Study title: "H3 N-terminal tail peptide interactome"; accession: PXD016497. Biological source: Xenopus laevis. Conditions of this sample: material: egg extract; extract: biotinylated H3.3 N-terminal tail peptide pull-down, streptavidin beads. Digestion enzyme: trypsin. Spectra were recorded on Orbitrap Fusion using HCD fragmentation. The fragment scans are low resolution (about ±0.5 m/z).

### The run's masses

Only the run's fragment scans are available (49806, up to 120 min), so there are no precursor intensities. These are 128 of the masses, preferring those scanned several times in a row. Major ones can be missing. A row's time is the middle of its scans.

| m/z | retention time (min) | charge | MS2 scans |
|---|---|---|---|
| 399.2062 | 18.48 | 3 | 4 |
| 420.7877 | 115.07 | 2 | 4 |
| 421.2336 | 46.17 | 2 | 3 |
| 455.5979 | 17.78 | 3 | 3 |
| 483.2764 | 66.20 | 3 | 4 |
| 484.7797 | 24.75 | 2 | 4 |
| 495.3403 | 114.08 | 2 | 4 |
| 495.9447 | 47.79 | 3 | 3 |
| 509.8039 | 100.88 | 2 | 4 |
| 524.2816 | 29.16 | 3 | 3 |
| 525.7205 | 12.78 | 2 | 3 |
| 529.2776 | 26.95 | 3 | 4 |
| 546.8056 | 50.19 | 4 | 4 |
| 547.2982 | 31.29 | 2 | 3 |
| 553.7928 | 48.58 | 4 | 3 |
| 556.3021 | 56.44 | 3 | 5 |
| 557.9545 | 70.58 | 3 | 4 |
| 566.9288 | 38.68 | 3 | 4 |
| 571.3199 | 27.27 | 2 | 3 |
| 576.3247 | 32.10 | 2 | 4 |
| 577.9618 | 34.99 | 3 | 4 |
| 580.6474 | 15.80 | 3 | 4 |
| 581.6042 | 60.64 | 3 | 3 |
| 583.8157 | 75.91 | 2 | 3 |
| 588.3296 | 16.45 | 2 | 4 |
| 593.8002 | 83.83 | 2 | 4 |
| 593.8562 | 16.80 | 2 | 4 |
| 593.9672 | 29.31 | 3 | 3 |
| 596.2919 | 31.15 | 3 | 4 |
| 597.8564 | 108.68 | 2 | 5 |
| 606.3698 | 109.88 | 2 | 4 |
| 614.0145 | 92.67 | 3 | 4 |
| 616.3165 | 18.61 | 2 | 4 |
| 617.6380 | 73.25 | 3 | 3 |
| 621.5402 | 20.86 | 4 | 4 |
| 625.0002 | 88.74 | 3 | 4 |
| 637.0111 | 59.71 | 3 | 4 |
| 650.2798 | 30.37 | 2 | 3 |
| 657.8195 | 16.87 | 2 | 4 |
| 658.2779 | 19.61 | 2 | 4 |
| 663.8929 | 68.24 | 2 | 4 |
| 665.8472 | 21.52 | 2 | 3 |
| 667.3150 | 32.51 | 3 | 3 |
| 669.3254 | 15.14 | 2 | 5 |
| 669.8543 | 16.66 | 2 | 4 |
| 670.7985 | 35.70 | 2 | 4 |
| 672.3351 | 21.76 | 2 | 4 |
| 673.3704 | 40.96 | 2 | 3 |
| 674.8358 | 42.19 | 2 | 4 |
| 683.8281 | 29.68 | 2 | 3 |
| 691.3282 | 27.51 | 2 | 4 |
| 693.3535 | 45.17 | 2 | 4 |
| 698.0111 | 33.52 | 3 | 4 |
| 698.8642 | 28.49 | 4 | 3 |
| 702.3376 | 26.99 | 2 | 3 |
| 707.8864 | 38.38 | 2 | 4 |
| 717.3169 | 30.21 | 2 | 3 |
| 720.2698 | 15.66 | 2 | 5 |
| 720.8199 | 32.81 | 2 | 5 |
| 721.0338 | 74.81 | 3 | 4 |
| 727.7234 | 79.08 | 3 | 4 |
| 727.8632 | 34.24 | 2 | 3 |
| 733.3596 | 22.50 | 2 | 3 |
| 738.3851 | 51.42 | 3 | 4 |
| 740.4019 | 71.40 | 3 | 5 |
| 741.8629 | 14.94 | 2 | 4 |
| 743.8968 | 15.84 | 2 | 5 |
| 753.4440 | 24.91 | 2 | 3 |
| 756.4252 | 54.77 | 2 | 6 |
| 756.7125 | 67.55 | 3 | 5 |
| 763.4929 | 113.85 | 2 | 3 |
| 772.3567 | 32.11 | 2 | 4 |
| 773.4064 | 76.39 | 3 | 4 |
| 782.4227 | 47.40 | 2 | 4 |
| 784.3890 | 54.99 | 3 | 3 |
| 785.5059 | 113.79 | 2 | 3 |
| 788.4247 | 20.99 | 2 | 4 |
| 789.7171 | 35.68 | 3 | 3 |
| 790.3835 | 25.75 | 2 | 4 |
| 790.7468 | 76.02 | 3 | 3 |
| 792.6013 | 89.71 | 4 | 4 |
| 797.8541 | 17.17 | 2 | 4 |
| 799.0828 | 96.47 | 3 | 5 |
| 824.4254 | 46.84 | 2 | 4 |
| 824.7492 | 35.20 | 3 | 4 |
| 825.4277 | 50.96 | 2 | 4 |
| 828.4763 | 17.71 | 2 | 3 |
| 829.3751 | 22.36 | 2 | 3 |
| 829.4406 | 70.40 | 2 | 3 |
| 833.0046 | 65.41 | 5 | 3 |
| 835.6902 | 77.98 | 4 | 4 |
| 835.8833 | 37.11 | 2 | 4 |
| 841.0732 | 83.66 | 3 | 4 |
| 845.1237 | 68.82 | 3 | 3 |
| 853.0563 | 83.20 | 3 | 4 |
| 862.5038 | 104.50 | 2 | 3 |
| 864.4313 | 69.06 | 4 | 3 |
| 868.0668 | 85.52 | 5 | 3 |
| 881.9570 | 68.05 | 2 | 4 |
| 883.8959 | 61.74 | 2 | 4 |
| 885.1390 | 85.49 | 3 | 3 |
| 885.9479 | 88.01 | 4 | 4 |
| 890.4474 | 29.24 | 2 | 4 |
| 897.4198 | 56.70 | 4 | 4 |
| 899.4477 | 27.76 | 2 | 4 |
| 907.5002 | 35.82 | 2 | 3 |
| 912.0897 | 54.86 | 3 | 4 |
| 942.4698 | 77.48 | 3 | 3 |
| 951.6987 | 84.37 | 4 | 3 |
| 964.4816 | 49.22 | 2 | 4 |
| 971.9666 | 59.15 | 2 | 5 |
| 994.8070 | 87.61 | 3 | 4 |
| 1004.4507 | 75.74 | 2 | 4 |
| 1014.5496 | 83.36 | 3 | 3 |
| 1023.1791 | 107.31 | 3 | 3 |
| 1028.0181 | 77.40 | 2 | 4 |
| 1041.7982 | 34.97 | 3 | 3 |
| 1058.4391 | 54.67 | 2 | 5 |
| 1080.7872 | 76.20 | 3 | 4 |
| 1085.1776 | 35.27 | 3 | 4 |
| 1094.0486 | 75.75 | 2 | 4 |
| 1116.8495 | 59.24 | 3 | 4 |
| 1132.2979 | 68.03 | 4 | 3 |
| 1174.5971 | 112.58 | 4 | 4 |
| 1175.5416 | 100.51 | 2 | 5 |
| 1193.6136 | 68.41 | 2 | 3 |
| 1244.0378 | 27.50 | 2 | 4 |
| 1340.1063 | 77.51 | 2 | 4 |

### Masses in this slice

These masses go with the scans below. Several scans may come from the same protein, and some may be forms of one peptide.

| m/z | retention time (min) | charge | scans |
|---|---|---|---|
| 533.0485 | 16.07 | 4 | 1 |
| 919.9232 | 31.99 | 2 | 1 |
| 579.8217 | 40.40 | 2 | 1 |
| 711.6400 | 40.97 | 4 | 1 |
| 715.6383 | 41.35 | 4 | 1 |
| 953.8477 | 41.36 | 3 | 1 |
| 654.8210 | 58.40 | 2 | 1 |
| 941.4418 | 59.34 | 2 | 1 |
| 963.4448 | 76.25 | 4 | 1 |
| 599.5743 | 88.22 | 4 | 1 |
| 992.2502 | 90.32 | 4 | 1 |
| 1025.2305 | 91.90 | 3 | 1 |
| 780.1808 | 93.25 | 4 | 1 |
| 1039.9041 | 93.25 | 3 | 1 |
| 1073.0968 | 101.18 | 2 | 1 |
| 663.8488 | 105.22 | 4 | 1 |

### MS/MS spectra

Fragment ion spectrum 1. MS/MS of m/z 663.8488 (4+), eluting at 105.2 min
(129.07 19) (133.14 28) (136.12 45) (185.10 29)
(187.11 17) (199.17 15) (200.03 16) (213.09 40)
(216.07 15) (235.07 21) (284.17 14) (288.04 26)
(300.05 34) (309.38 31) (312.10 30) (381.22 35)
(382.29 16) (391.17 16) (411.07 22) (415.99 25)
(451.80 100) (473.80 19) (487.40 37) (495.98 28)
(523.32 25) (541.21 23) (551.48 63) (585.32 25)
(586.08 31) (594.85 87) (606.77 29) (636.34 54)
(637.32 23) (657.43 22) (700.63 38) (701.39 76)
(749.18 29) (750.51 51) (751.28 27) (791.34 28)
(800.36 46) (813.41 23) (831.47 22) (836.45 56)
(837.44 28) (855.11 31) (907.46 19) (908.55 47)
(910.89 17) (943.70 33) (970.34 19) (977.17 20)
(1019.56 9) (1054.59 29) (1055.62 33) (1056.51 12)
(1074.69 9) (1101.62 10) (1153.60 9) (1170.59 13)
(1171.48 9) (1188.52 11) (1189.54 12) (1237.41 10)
Candidate: HGIHTAVDAAQSPDVVFASILAAFSK 99%
Interpreted peaks: 381.22 y3, 523.32 y5, 636.34 y6, 836.45 y8, 907.46 y9, 1054.59 y10, 1153.60 y11, 309.38 b6²⁺, 451.80 b9²⁺, 487.40 b10²⁺, 551.48 b11²⁺, 1188.52 b12, 594.85 b12²⁺, 700.63 b14²⁺, 750.51 b15²⁺, 800.36 b16²⁺, 129.07 y1-H2O, 216.07 y2-H2O, 813.41 b8-H2O, 1170.59 b12-H2O, 791.34 b16-NH3²⁺ or b16-H2O²⁺, 831.47 b8 or y16-H2O²⁺, 637.32 y6 13C, 837.44 y8 13C

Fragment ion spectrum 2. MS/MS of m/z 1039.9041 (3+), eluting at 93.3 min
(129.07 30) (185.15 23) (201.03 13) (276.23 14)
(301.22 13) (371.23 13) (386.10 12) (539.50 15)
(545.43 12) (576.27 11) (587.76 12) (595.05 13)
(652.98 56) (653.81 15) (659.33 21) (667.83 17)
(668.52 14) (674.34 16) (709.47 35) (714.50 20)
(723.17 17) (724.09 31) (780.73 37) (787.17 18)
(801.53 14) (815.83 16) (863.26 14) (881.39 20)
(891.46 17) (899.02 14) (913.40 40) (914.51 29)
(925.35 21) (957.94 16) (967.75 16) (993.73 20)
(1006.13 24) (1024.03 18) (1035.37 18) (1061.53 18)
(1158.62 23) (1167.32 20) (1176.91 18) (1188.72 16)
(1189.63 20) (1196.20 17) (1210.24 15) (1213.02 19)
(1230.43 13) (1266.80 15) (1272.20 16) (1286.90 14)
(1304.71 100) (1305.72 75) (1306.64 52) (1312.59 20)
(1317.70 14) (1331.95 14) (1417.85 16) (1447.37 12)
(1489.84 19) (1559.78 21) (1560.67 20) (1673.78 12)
Candidate: VISSRQEIFQEQLAAIPEFKELGPLFK 90%
Interpreted peaks: 674.34 y6, 1304.71 y11, 652.98 y11²⁺, 1417.85 y12, 709.47 y12²⁺, 1559.78 y14, 780.73 y14²⁺, 913.40 b8, 1188.72 b10, 1317.70 b11, 659.33 b11²⁺, 723.17 b12²⁺, 1158.62 b20²⁺, 129.07 y1-H2O, 1061.53 y9-NH3, 1189.63 y10-H2O, 185.15 a2, 595.05 b10²⁺ or y16-H2O³⁺, 815.83 b14²⁺ or b21³⁺, 914.51 b8 13C, 1305.72 y11 13C, 1560.67 y14 13C

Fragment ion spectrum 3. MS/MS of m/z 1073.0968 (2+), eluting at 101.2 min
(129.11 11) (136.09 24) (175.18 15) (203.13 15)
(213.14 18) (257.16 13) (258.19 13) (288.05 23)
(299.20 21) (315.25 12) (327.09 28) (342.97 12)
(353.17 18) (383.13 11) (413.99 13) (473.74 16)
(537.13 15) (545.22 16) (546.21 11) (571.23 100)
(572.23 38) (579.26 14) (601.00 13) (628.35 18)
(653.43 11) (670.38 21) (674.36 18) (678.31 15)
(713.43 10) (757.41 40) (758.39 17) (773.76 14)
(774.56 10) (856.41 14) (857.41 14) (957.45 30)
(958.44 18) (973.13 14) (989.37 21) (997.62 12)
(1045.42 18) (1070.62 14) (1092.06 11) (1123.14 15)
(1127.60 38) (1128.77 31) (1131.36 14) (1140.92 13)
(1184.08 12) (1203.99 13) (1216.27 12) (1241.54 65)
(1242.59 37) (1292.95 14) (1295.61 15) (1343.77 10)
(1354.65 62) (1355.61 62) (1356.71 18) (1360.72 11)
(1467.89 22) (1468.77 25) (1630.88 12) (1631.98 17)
Candidate: VLNSTYIINGLTVSVPGLER 50% / VLNSTYILNGLTVSVPGLER 50%
Leucine and isoleucine cannot be told apart here.
Interpreted peaks for the first candidate: 175.18 y1, 571.23 y5, 670.38 y6, 757.41 y7, 856.41 y8, 957.45 y9, 1070.62 y10, 1127.60 y11, 1241.54 y12, 1354.65 y13, 1467.89 y14, 1630.88 y15, 213.14 b2, 327.09 b3, 413.99 b4, 678.31 b6, 299.20 a3, 136.09 immonium Y, 572.23 y5 13C, 758.39 y7 13C, 958.44 y9 13C, 1128.77 y11 13C, 1242.59 y12 13C, 1355.61 y13 13C, 1468.77 y14 13C

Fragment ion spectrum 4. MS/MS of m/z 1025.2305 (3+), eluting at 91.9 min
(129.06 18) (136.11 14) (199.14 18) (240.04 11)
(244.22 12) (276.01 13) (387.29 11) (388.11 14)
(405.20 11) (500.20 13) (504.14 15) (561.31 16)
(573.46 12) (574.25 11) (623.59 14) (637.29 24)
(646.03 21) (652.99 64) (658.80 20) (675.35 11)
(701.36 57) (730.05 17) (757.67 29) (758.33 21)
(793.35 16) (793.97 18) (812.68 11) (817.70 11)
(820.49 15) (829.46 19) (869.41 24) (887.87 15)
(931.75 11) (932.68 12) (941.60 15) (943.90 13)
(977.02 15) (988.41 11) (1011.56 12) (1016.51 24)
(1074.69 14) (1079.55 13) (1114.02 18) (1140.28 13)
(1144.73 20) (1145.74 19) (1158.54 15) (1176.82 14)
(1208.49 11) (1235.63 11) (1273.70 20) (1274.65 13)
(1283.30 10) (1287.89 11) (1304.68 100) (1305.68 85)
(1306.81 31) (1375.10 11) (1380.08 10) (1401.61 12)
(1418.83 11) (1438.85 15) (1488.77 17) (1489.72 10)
Candidate: VVSGRQEIFQEQLAAIPEFKELGPLFK 99%
Interpreted peaks: 504.14 y4, 561.31 y5, 1304.68 y11, 652.99 y11²⁺, 1488.77 y13, 199.14 b2, 869.41 b8, 1016.51 b9, 1144.73 b10, 1273.70 b11, 637.29 b11²⁺, 1401.61 b12, 701.36 b12²⁺, 793.35 b14²⁺, 129.06 y1-H2O, 1274.65 b11 13C, 1305.68 y11 13C, 1489.72 y13 13C

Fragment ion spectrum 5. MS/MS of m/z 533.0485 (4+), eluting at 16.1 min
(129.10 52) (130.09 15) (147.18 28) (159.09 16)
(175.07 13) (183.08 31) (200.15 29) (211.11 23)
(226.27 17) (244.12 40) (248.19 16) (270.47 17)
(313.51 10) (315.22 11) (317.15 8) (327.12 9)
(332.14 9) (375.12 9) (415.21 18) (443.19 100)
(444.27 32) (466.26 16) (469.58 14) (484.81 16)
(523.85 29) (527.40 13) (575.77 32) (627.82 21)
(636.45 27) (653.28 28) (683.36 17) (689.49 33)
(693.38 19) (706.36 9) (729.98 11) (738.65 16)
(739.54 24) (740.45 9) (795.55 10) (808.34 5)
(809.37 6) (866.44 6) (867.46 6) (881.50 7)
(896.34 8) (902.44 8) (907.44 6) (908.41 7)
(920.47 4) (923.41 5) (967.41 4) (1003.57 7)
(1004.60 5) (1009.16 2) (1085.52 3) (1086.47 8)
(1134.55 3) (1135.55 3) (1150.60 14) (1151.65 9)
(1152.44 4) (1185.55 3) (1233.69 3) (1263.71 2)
Candidate: RTGQPLVNIFTDKETGKPK 99%
Interpreted peaks: 147.18 y1, 244.12 y2, 902.44 y8, 1003.57 y9, 1150.60 y10, 575.77 y10²⁺, 1263.71 y11, 689.49 y12²⁺, 795.55 y14²⁺, 315.22 b3, 443.19 b4, 270.47 b5²⁺, 653.28 b6, 327.12 b6²⁺, 866.44 b8, 226.27 y2-H2O, 729.98 y13-H2O²⁺, 636.45 b6-NH3, 415.21 a4, 129.10 a1 or y1-H2O, 444.27 b4 13C, 1004.60 y9 13C, 1151.65 y10 13C

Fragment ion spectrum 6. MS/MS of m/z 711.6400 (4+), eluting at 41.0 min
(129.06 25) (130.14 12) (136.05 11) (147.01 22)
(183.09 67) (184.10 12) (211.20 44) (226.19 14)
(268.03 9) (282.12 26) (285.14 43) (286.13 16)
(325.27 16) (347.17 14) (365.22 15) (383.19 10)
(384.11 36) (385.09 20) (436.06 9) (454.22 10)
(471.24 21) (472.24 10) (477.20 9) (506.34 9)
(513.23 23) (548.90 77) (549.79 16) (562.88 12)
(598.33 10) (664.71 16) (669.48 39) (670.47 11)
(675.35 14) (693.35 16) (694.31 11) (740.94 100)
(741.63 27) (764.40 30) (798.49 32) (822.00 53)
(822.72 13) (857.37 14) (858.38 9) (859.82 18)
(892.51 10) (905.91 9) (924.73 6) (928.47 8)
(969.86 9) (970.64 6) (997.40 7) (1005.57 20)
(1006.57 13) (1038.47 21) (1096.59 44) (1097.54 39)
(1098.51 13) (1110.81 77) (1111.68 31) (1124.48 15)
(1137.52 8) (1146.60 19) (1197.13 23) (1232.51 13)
Candidate: AVPLATAPIAEQRTDNVPAATVRQPEK 99%
Interpreted peaks: 147.01 y1, 857.37 y7, 928.47 y8, 1096.59 y10, 548.90 y10²⁺, 905.91 y16²⁺, 969.86 y17²⁺, 1005.57 y18²⁺, 1110.81 y20²⁺, 740.94 y20³⁺, 1146.60 y21²⁺, 764.40 y21³⁺, 1197.13 y22²⁺, 798.49 y22³⁺, 1232.51 y23²⁺, 822.00 y23³⁺, 859.82 y24³⁺, 924.73 y26³⁺, 268.03 b3, 129.06 y1-H2O, 997.40 y18-NH3²⁺, 858.38 y7 13C

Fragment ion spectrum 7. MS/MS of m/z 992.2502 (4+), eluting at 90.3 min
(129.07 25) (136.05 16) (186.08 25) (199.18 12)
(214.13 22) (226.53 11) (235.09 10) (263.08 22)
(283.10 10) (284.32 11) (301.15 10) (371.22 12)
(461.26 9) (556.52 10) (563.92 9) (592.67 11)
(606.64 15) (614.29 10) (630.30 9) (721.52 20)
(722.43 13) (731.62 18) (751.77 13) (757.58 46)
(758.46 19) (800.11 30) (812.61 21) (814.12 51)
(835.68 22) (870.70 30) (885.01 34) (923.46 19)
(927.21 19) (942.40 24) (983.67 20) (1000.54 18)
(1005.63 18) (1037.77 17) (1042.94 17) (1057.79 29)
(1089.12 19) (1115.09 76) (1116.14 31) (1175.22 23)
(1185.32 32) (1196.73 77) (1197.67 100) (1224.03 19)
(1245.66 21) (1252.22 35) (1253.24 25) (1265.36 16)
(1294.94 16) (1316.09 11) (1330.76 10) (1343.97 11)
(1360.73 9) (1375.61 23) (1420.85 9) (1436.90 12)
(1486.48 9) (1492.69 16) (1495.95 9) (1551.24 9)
Candidate: NVSIGIVGKDTEFTIYDDDDVAPFLEGLEERPQRK 90%
Interpreted peaks: 942.40 y7, 800.11 y13²⁺, 885.01 y15²⁺, 1057.79 y18²⁺, 1115.09 y19²⁺, 1196.73 y20²⁺, 1492.69 y25²⁺, 214.13 b2, 301.15 b3, 983.67 b10, 1360.73 b13, 731.62 b14²⁺, 927.21 b17²⁺, 129.07 y1-H2O, 283.10 b3-H2O, 186.08 a2, 136.05 immonium Y

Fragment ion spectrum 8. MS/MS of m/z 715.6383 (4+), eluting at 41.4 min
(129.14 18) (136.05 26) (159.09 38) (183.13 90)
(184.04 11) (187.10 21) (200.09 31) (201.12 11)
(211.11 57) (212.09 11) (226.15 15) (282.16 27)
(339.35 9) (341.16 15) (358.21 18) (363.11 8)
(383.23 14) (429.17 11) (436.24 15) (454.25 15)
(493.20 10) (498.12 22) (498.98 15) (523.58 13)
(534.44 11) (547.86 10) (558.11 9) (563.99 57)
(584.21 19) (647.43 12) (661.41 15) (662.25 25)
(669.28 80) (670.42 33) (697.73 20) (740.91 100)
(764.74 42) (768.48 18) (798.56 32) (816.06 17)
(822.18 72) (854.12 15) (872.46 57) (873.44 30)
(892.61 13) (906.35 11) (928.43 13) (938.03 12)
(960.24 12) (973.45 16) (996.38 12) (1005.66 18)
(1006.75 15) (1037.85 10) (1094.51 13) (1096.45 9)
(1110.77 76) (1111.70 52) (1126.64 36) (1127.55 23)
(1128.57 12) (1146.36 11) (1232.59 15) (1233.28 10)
Candidate: SVPLATAPIAEQRADNVPTATVRQPEK 90%
Interpreted peaks: 928.43 y8, 1126.64 y10, 563.99 y10²⁺, 1005.66 y18²⁺, 1110.77 y20²⁺, 740.91 y20³⁺, 1146.36 y21²⁺, 764.74 y21³⁺, 798.56 y22³⁺, 1232.59 y23²⁺, 822.18 y23³⁺, 187.10 b2, 129.14 y1-H2O, 159.09 a2, 1127.55 y10 13C

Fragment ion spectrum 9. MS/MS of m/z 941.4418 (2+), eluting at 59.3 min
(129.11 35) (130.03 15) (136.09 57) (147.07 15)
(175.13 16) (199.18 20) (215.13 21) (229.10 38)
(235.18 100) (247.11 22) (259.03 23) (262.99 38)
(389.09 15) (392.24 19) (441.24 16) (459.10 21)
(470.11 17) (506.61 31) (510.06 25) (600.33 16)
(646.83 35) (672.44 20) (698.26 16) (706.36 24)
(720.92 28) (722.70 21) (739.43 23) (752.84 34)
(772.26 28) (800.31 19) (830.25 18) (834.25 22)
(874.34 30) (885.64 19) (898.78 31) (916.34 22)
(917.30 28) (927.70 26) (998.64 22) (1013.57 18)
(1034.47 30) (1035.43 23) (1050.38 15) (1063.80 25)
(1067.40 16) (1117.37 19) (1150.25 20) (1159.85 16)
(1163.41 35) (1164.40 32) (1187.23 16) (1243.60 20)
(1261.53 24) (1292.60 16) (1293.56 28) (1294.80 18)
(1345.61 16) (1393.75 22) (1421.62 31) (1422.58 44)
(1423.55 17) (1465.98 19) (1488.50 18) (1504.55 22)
Candidate: YVENDGRTVEEETLDL 99%
Interpreted peaks: 247.11 y2, 1261.53 y11, 262.99 b2, 392.24 b3, 834.25 b7, 1034.47 b9, 1163.41 b10, 1292.60 b11, 646.83 b11²⁺, 1421.62 b12, 229.10 y2-H2O, 830.25 y7-H2O, 1243.60 y11-H2O, 917.30 b8-H2O, 1504.55 b13-H2O, 235.18 a2, 1035.43 b9 13C, 1164.40 b10 13C

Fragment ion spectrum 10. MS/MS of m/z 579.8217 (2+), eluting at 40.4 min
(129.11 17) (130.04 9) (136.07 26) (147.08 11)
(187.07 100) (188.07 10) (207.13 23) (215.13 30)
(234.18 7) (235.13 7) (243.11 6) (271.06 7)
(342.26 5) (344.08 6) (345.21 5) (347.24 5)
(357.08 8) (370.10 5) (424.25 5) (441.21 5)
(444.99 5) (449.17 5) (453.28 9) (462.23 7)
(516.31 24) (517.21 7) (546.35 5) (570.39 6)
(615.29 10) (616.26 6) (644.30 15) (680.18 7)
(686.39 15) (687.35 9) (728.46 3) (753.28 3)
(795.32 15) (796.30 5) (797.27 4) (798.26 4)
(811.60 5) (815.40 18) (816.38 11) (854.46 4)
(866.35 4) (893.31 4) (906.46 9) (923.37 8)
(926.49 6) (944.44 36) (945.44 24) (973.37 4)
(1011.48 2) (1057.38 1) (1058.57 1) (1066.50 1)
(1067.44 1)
Candidate: TLEEAVGNVVK 99%
Interpreted peaks: 147.08 y1, 345.21 y3, 516.31 y5, 615.29 y6, 686.39 y7, 815.40 y8, 944.44 y9, 215.13 b2, 344.08 b3, 129.11 y1-H2O, 441.21 y4-H2O, 926.49 y9-H2O, 187.07 a2, 517.21 y5 13C, 687.35 y7 13C, 816.38 y8 13C, 945.44 y9 13C

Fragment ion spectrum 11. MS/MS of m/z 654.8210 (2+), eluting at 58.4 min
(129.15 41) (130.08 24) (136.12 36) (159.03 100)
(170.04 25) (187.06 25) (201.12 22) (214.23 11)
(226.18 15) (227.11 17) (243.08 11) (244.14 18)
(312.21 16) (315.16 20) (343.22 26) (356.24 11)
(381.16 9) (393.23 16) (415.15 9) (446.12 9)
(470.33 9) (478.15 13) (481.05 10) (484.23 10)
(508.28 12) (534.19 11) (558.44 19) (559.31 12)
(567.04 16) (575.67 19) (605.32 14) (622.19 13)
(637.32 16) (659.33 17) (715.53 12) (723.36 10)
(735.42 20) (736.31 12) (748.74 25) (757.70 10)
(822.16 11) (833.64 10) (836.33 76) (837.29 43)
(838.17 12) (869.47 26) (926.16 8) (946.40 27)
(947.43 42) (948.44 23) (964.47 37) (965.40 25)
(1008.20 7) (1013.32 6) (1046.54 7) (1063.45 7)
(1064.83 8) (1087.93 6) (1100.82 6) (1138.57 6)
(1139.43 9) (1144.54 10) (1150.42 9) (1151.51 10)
Candidate: SAWQTLNDFAR 99%
Interpreted peaks: 393.23 y3, 508.28 y4, 622.19 y5, 735.42 y6, 836.33 y7, 964.47 y8, 1150.42 y9, 1063.45 b9, 605.32 y5-NH3, 946.40 y8-H2O, 947.43 y8-NH3, 1046.54 b9-NH3, 736.31 y6 13C, 837.29 y7 13C, 948.44 y8-NH3 13C, 965.40 y8 13C

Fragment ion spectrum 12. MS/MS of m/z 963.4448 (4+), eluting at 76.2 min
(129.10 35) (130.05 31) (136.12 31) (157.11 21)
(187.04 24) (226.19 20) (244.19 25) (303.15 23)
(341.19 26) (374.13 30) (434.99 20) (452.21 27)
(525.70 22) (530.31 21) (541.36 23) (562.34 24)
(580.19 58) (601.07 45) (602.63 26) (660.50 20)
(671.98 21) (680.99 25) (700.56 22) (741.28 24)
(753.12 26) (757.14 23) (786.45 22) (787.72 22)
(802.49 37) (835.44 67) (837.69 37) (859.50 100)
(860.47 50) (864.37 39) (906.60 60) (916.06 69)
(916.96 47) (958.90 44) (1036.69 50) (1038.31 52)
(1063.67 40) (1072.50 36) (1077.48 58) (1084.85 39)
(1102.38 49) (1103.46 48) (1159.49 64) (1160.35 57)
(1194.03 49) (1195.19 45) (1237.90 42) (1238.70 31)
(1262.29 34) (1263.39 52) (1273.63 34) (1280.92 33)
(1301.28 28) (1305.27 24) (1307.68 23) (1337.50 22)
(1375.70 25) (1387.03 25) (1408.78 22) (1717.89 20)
Candidate: HYGDGQSNDGAGMSSGEELQLTTTITHIDGPTELYR 99%
Interpreted peaks: 226.19 y3²⁺, 580.19 y4, 835.44 y7, 1063.67 y9, 601.07 y10²⁺, 1717.89 y15, 916.06 y16²⁺, 1036.69 y18²⁺, 1194.03 y21²⁺, 1237.90 y22²⁺, 1280.92 y23²⁺, 530.31 b5, 1102.38 b11, 1159.49 b12, 157.11 y1-H2O, 562.34 y4-H2O, 341.19 y5²⁺ or b3-NH3, 859.50 b8 or y15²⁺, 958.90 p-H2O⁴⁺, 136.12 immonium Y, 1160.35 b12 13C

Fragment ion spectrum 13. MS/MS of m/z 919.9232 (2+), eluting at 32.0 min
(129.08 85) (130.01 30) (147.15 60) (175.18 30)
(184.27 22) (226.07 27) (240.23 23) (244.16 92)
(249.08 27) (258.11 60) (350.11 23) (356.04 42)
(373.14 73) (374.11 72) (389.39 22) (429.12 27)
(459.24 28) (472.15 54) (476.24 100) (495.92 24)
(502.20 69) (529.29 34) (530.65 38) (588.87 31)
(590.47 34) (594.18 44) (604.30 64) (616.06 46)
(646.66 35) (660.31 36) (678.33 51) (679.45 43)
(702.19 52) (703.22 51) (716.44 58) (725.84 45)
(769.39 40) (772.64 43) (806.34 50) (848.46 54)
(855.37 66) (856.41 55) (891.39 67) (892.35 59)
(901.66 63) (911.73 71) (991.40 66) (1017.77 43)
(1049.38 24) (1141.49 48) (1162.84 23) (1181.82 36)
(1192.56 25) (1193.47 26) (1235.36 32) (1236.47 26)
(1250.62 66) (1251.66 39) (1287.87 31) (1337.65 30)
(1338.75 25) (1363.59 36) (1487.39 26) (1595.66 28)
Candidate: KDEESGGSSNPFQSLEK 99%
Interpreted peaks: 147.15 y1, 389.39 y3, 476.24 y4, 604.30 y5, 848.46 y7, 1049.38 y9, 1193.47 y11, 1250.62 y12, 1337.65 y13, 1595.66 y15, 244.16 b2, 373.14 b3, 502.20 b4, 991.40 b10, 1363.59 b13, 725.84 b14²⁺, 129.08 y1-H2O, 459.24 y4-NH3, 226.07 b2-H2O, 1251.66 y12 13C, 1338.75 y13 13C

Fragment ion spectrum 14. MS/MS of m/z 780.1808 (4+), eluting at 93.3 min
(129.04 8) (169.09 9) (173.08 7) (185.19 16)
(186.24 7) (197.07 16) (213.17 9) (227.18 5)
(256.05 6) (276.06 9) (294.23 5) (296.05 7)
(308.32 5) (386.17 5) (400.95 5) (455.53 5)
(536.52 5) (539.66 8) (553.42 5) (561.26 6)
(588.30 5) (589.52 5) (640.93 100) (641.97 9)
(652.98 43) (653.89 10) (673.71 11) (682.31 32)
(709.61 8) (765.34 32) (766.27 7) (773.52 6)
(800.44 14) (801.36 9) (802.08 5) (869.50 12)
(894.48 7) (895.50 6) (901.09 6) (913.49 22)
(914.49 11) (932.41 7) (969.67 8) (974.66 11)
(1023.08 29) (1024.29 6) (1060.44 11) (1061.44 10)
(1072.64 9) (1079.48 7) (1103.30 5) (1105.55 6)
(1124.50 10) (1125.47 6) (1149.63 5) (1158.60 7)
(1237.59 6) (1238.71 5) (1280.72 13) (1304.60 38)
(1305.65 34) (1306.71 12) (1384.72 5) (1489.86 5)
Same neutral mass as scan 2, at another charge and at about the same time. The peaks in common include that scan's b8, b20²⁺, y11, y11²⁺ and y12²⁺.
Candidate: VISSRQEIFQEQLAAIPEFKELGPLFK 90%
Interpreted peaks: 294.23 y2, 561.26 y5, 539.66 y9²⁺, 1304.60 y11, 652.98 y11²⁺, 709.61 y12²⁺, 901.09 y16²⁺, 1103.30 y19²⁺, 213.17 b2, 800.44 b7, 400.95 b7²⁺, 913.49 b8, 1060.44 b9, 1158.60 b20²⁺, 129.04 y1-H2O, 276.06 y2-H2O, 185.19 a2, 801.36 b7 13C, 1305.65 y11 13C

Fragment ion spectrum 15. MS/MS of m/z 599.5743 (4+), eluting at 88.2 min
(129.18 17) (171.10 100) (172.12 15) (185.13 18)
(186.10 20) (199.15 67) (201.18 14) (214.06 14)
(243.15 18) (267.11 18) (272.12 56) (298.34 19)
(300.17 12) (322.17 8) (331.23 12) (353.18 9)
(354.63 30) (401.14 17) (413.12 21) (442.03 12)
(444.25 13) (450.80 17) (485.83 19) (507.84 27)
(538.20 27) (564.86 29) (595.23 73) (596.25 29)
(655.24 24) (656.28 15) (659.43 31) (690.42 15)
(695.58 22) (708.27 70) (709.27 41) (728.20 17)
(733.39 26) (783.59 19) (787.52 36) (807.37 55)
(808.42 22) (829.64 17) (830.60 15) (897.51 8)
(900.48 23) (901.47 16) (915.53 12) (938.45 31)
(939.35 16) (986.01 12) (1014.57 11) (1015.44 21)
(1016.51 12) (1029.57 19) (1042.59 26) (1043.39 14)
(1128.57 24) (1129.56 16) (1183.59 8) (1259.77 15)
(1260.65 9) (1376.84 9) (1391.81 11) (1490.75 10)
Candidate: VVIDAFRLINANMMVLGHEPR 99%
Interpreted peaks: 272.12 y2, 401.14 y3, 201.18 y3²⁺, 538.20 y4, 595.23 y5, 298.34 y5²⁺, 708.27 y6, 354.63 y6²⁺, 807.37 y7, 938.45 y8, 1183.59 y10, 1042.59 y18²⁺, 695.58 y18³⁺, 199.15 b2, 897.51 b8-NH3, 171.10 a2, 596.25 y5 13C, 709.27 y6 13C, 808.42 y7 13C, 939.35 y8 13C

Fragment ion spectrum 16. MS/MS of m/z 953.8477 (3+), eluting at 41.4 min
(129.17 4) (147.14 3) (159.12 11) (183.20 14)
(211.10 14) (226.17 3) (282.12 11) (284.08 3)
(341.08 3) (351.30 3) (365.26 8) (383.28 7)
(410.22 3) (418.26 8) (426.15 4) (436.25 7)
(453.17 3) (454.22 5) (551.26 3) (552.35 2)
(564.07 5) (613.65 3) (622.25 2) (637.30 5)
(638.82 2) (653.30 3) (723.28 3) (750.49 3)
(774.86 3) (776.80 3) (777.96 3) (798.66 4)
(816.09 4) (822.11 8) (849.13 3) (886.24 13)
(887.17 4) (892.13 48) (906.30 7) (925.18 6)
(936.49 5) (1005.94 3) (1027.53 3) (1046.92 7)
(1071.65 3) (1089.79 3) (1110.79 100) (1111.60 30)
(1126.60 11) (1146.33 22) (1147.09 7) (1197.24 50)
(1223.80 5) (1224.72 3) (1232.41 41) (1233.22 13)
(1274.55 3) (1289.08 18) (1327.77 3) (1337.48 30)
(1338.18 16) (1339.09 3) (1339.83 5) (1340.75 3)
The same neutral mass as scan 8, in a different charge state and at about the same time. Shared peaks include that scan's y10, y20²⁺, y21²⁺ and y23²⁺.
Candidate: SVPLATAPIAEQRADNVPTATVRQPEK 90%
Interpreted peaks: 147.14 y1, 1126.60 y10, 1339.83 y12, 1110.79 y20²⁺, 1146.33 y21²⁺, 1232.41 y23²⁺, 1289.08 y24²⁺, 1337.48 y25²⁺, 892.13 y25³⁺, 284.08 b3, 129.17 y1-H2O, 551.26 b6-H2O, 159.12 a2, 886.24 y25-H2O³⁺ or y25-NH3³⁺, 1340.75 y12 13C

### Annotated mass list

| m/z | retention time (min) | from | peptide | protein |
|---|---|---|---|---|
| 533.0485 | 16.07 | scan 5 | RTGQPLVNIFTDKETGKPK | ewsr1.S |
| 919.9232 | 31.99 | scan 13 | KDEESGGSSNPFQSLEK | Coatomer subunit gamma (A0A974HPU5) |
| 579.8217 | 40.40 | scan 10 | TLEEAVGNVVK | Coatomer subunit gamma (A0A974HPU5) |
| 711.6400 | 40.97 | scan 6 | AVPLATAPIAEQRTDNVPAATVRQPEK | a variant or close relative of Coatomer subunit gamma (A0A974HPU5) |
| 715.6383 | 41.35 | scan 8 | SVPLATAPIAEQRADNVPTATVRQPEK | Coatomer subunit gamma (A0A974HPU5) |
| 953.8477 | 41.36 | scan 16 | SVPLATAPIAEQRADNVPTATVRQPEK | Coatomer subunit gamma (A0A974HPU5) |
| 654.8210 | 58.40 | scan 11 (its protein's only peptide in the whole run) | SAWQTLNDFAR | sec23ip.L (rests on one peptide) |
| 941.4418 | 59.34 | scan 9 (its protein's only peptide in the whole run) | YVENDGRTVEEETLDL | gpn2 (rests on one peptide) |
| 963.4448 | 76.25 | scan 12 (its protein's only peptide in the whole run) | HYGDGQSNDGAGMSSGEELQLTTTITHIDGPTELYR | wls-b (rests on one peptide) |
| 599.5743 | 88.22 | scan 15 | VVIDAFRLINANMMVLGHEPR | 26S proteasome non-ATPase regulatory subunit 14 (A0A974BUX2) |
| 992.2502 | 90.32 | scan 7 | NVSIGIVGKDTEFTIYDDDDVAPFLEGLEERPQRK | Proteasome subunit alpha type (A0A974HLF3) |
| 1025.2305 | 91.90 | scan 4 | VVSGRQEIFQEQLAAIPEFKELGPLFK | a variant or close relative of Coatomer subunit gamma (A0A974HPU5) |
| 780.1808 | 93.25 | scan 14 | VISSRQEIFQEQLAAIPEFKELGPLFK | Coatomer subunit gamma (A0A974HPU5) |
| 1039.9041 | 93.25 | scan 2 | VISSRQEIFQEQLAAIPEFKELGPLFK | Coatomer subunit gamma (A0A974HPU5) |
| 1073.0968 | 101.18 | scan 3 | VLNSTYIINGLTVSVPGLER (I or L uncertain) | Coatomer subunit gamma (A0A974HPU5) |
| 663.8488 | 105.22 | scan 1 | HGIHTAVDAAQSPDVVFASILAAFSK | ak2 |

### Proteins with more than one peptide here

- Scans 2, 3, 4, 6, 8, 10, 13, 14 and 16: 7 peptides of Coatomer subunit gamma (XELAEV_18024004mg, A0A974HPU5) or of its close relatives.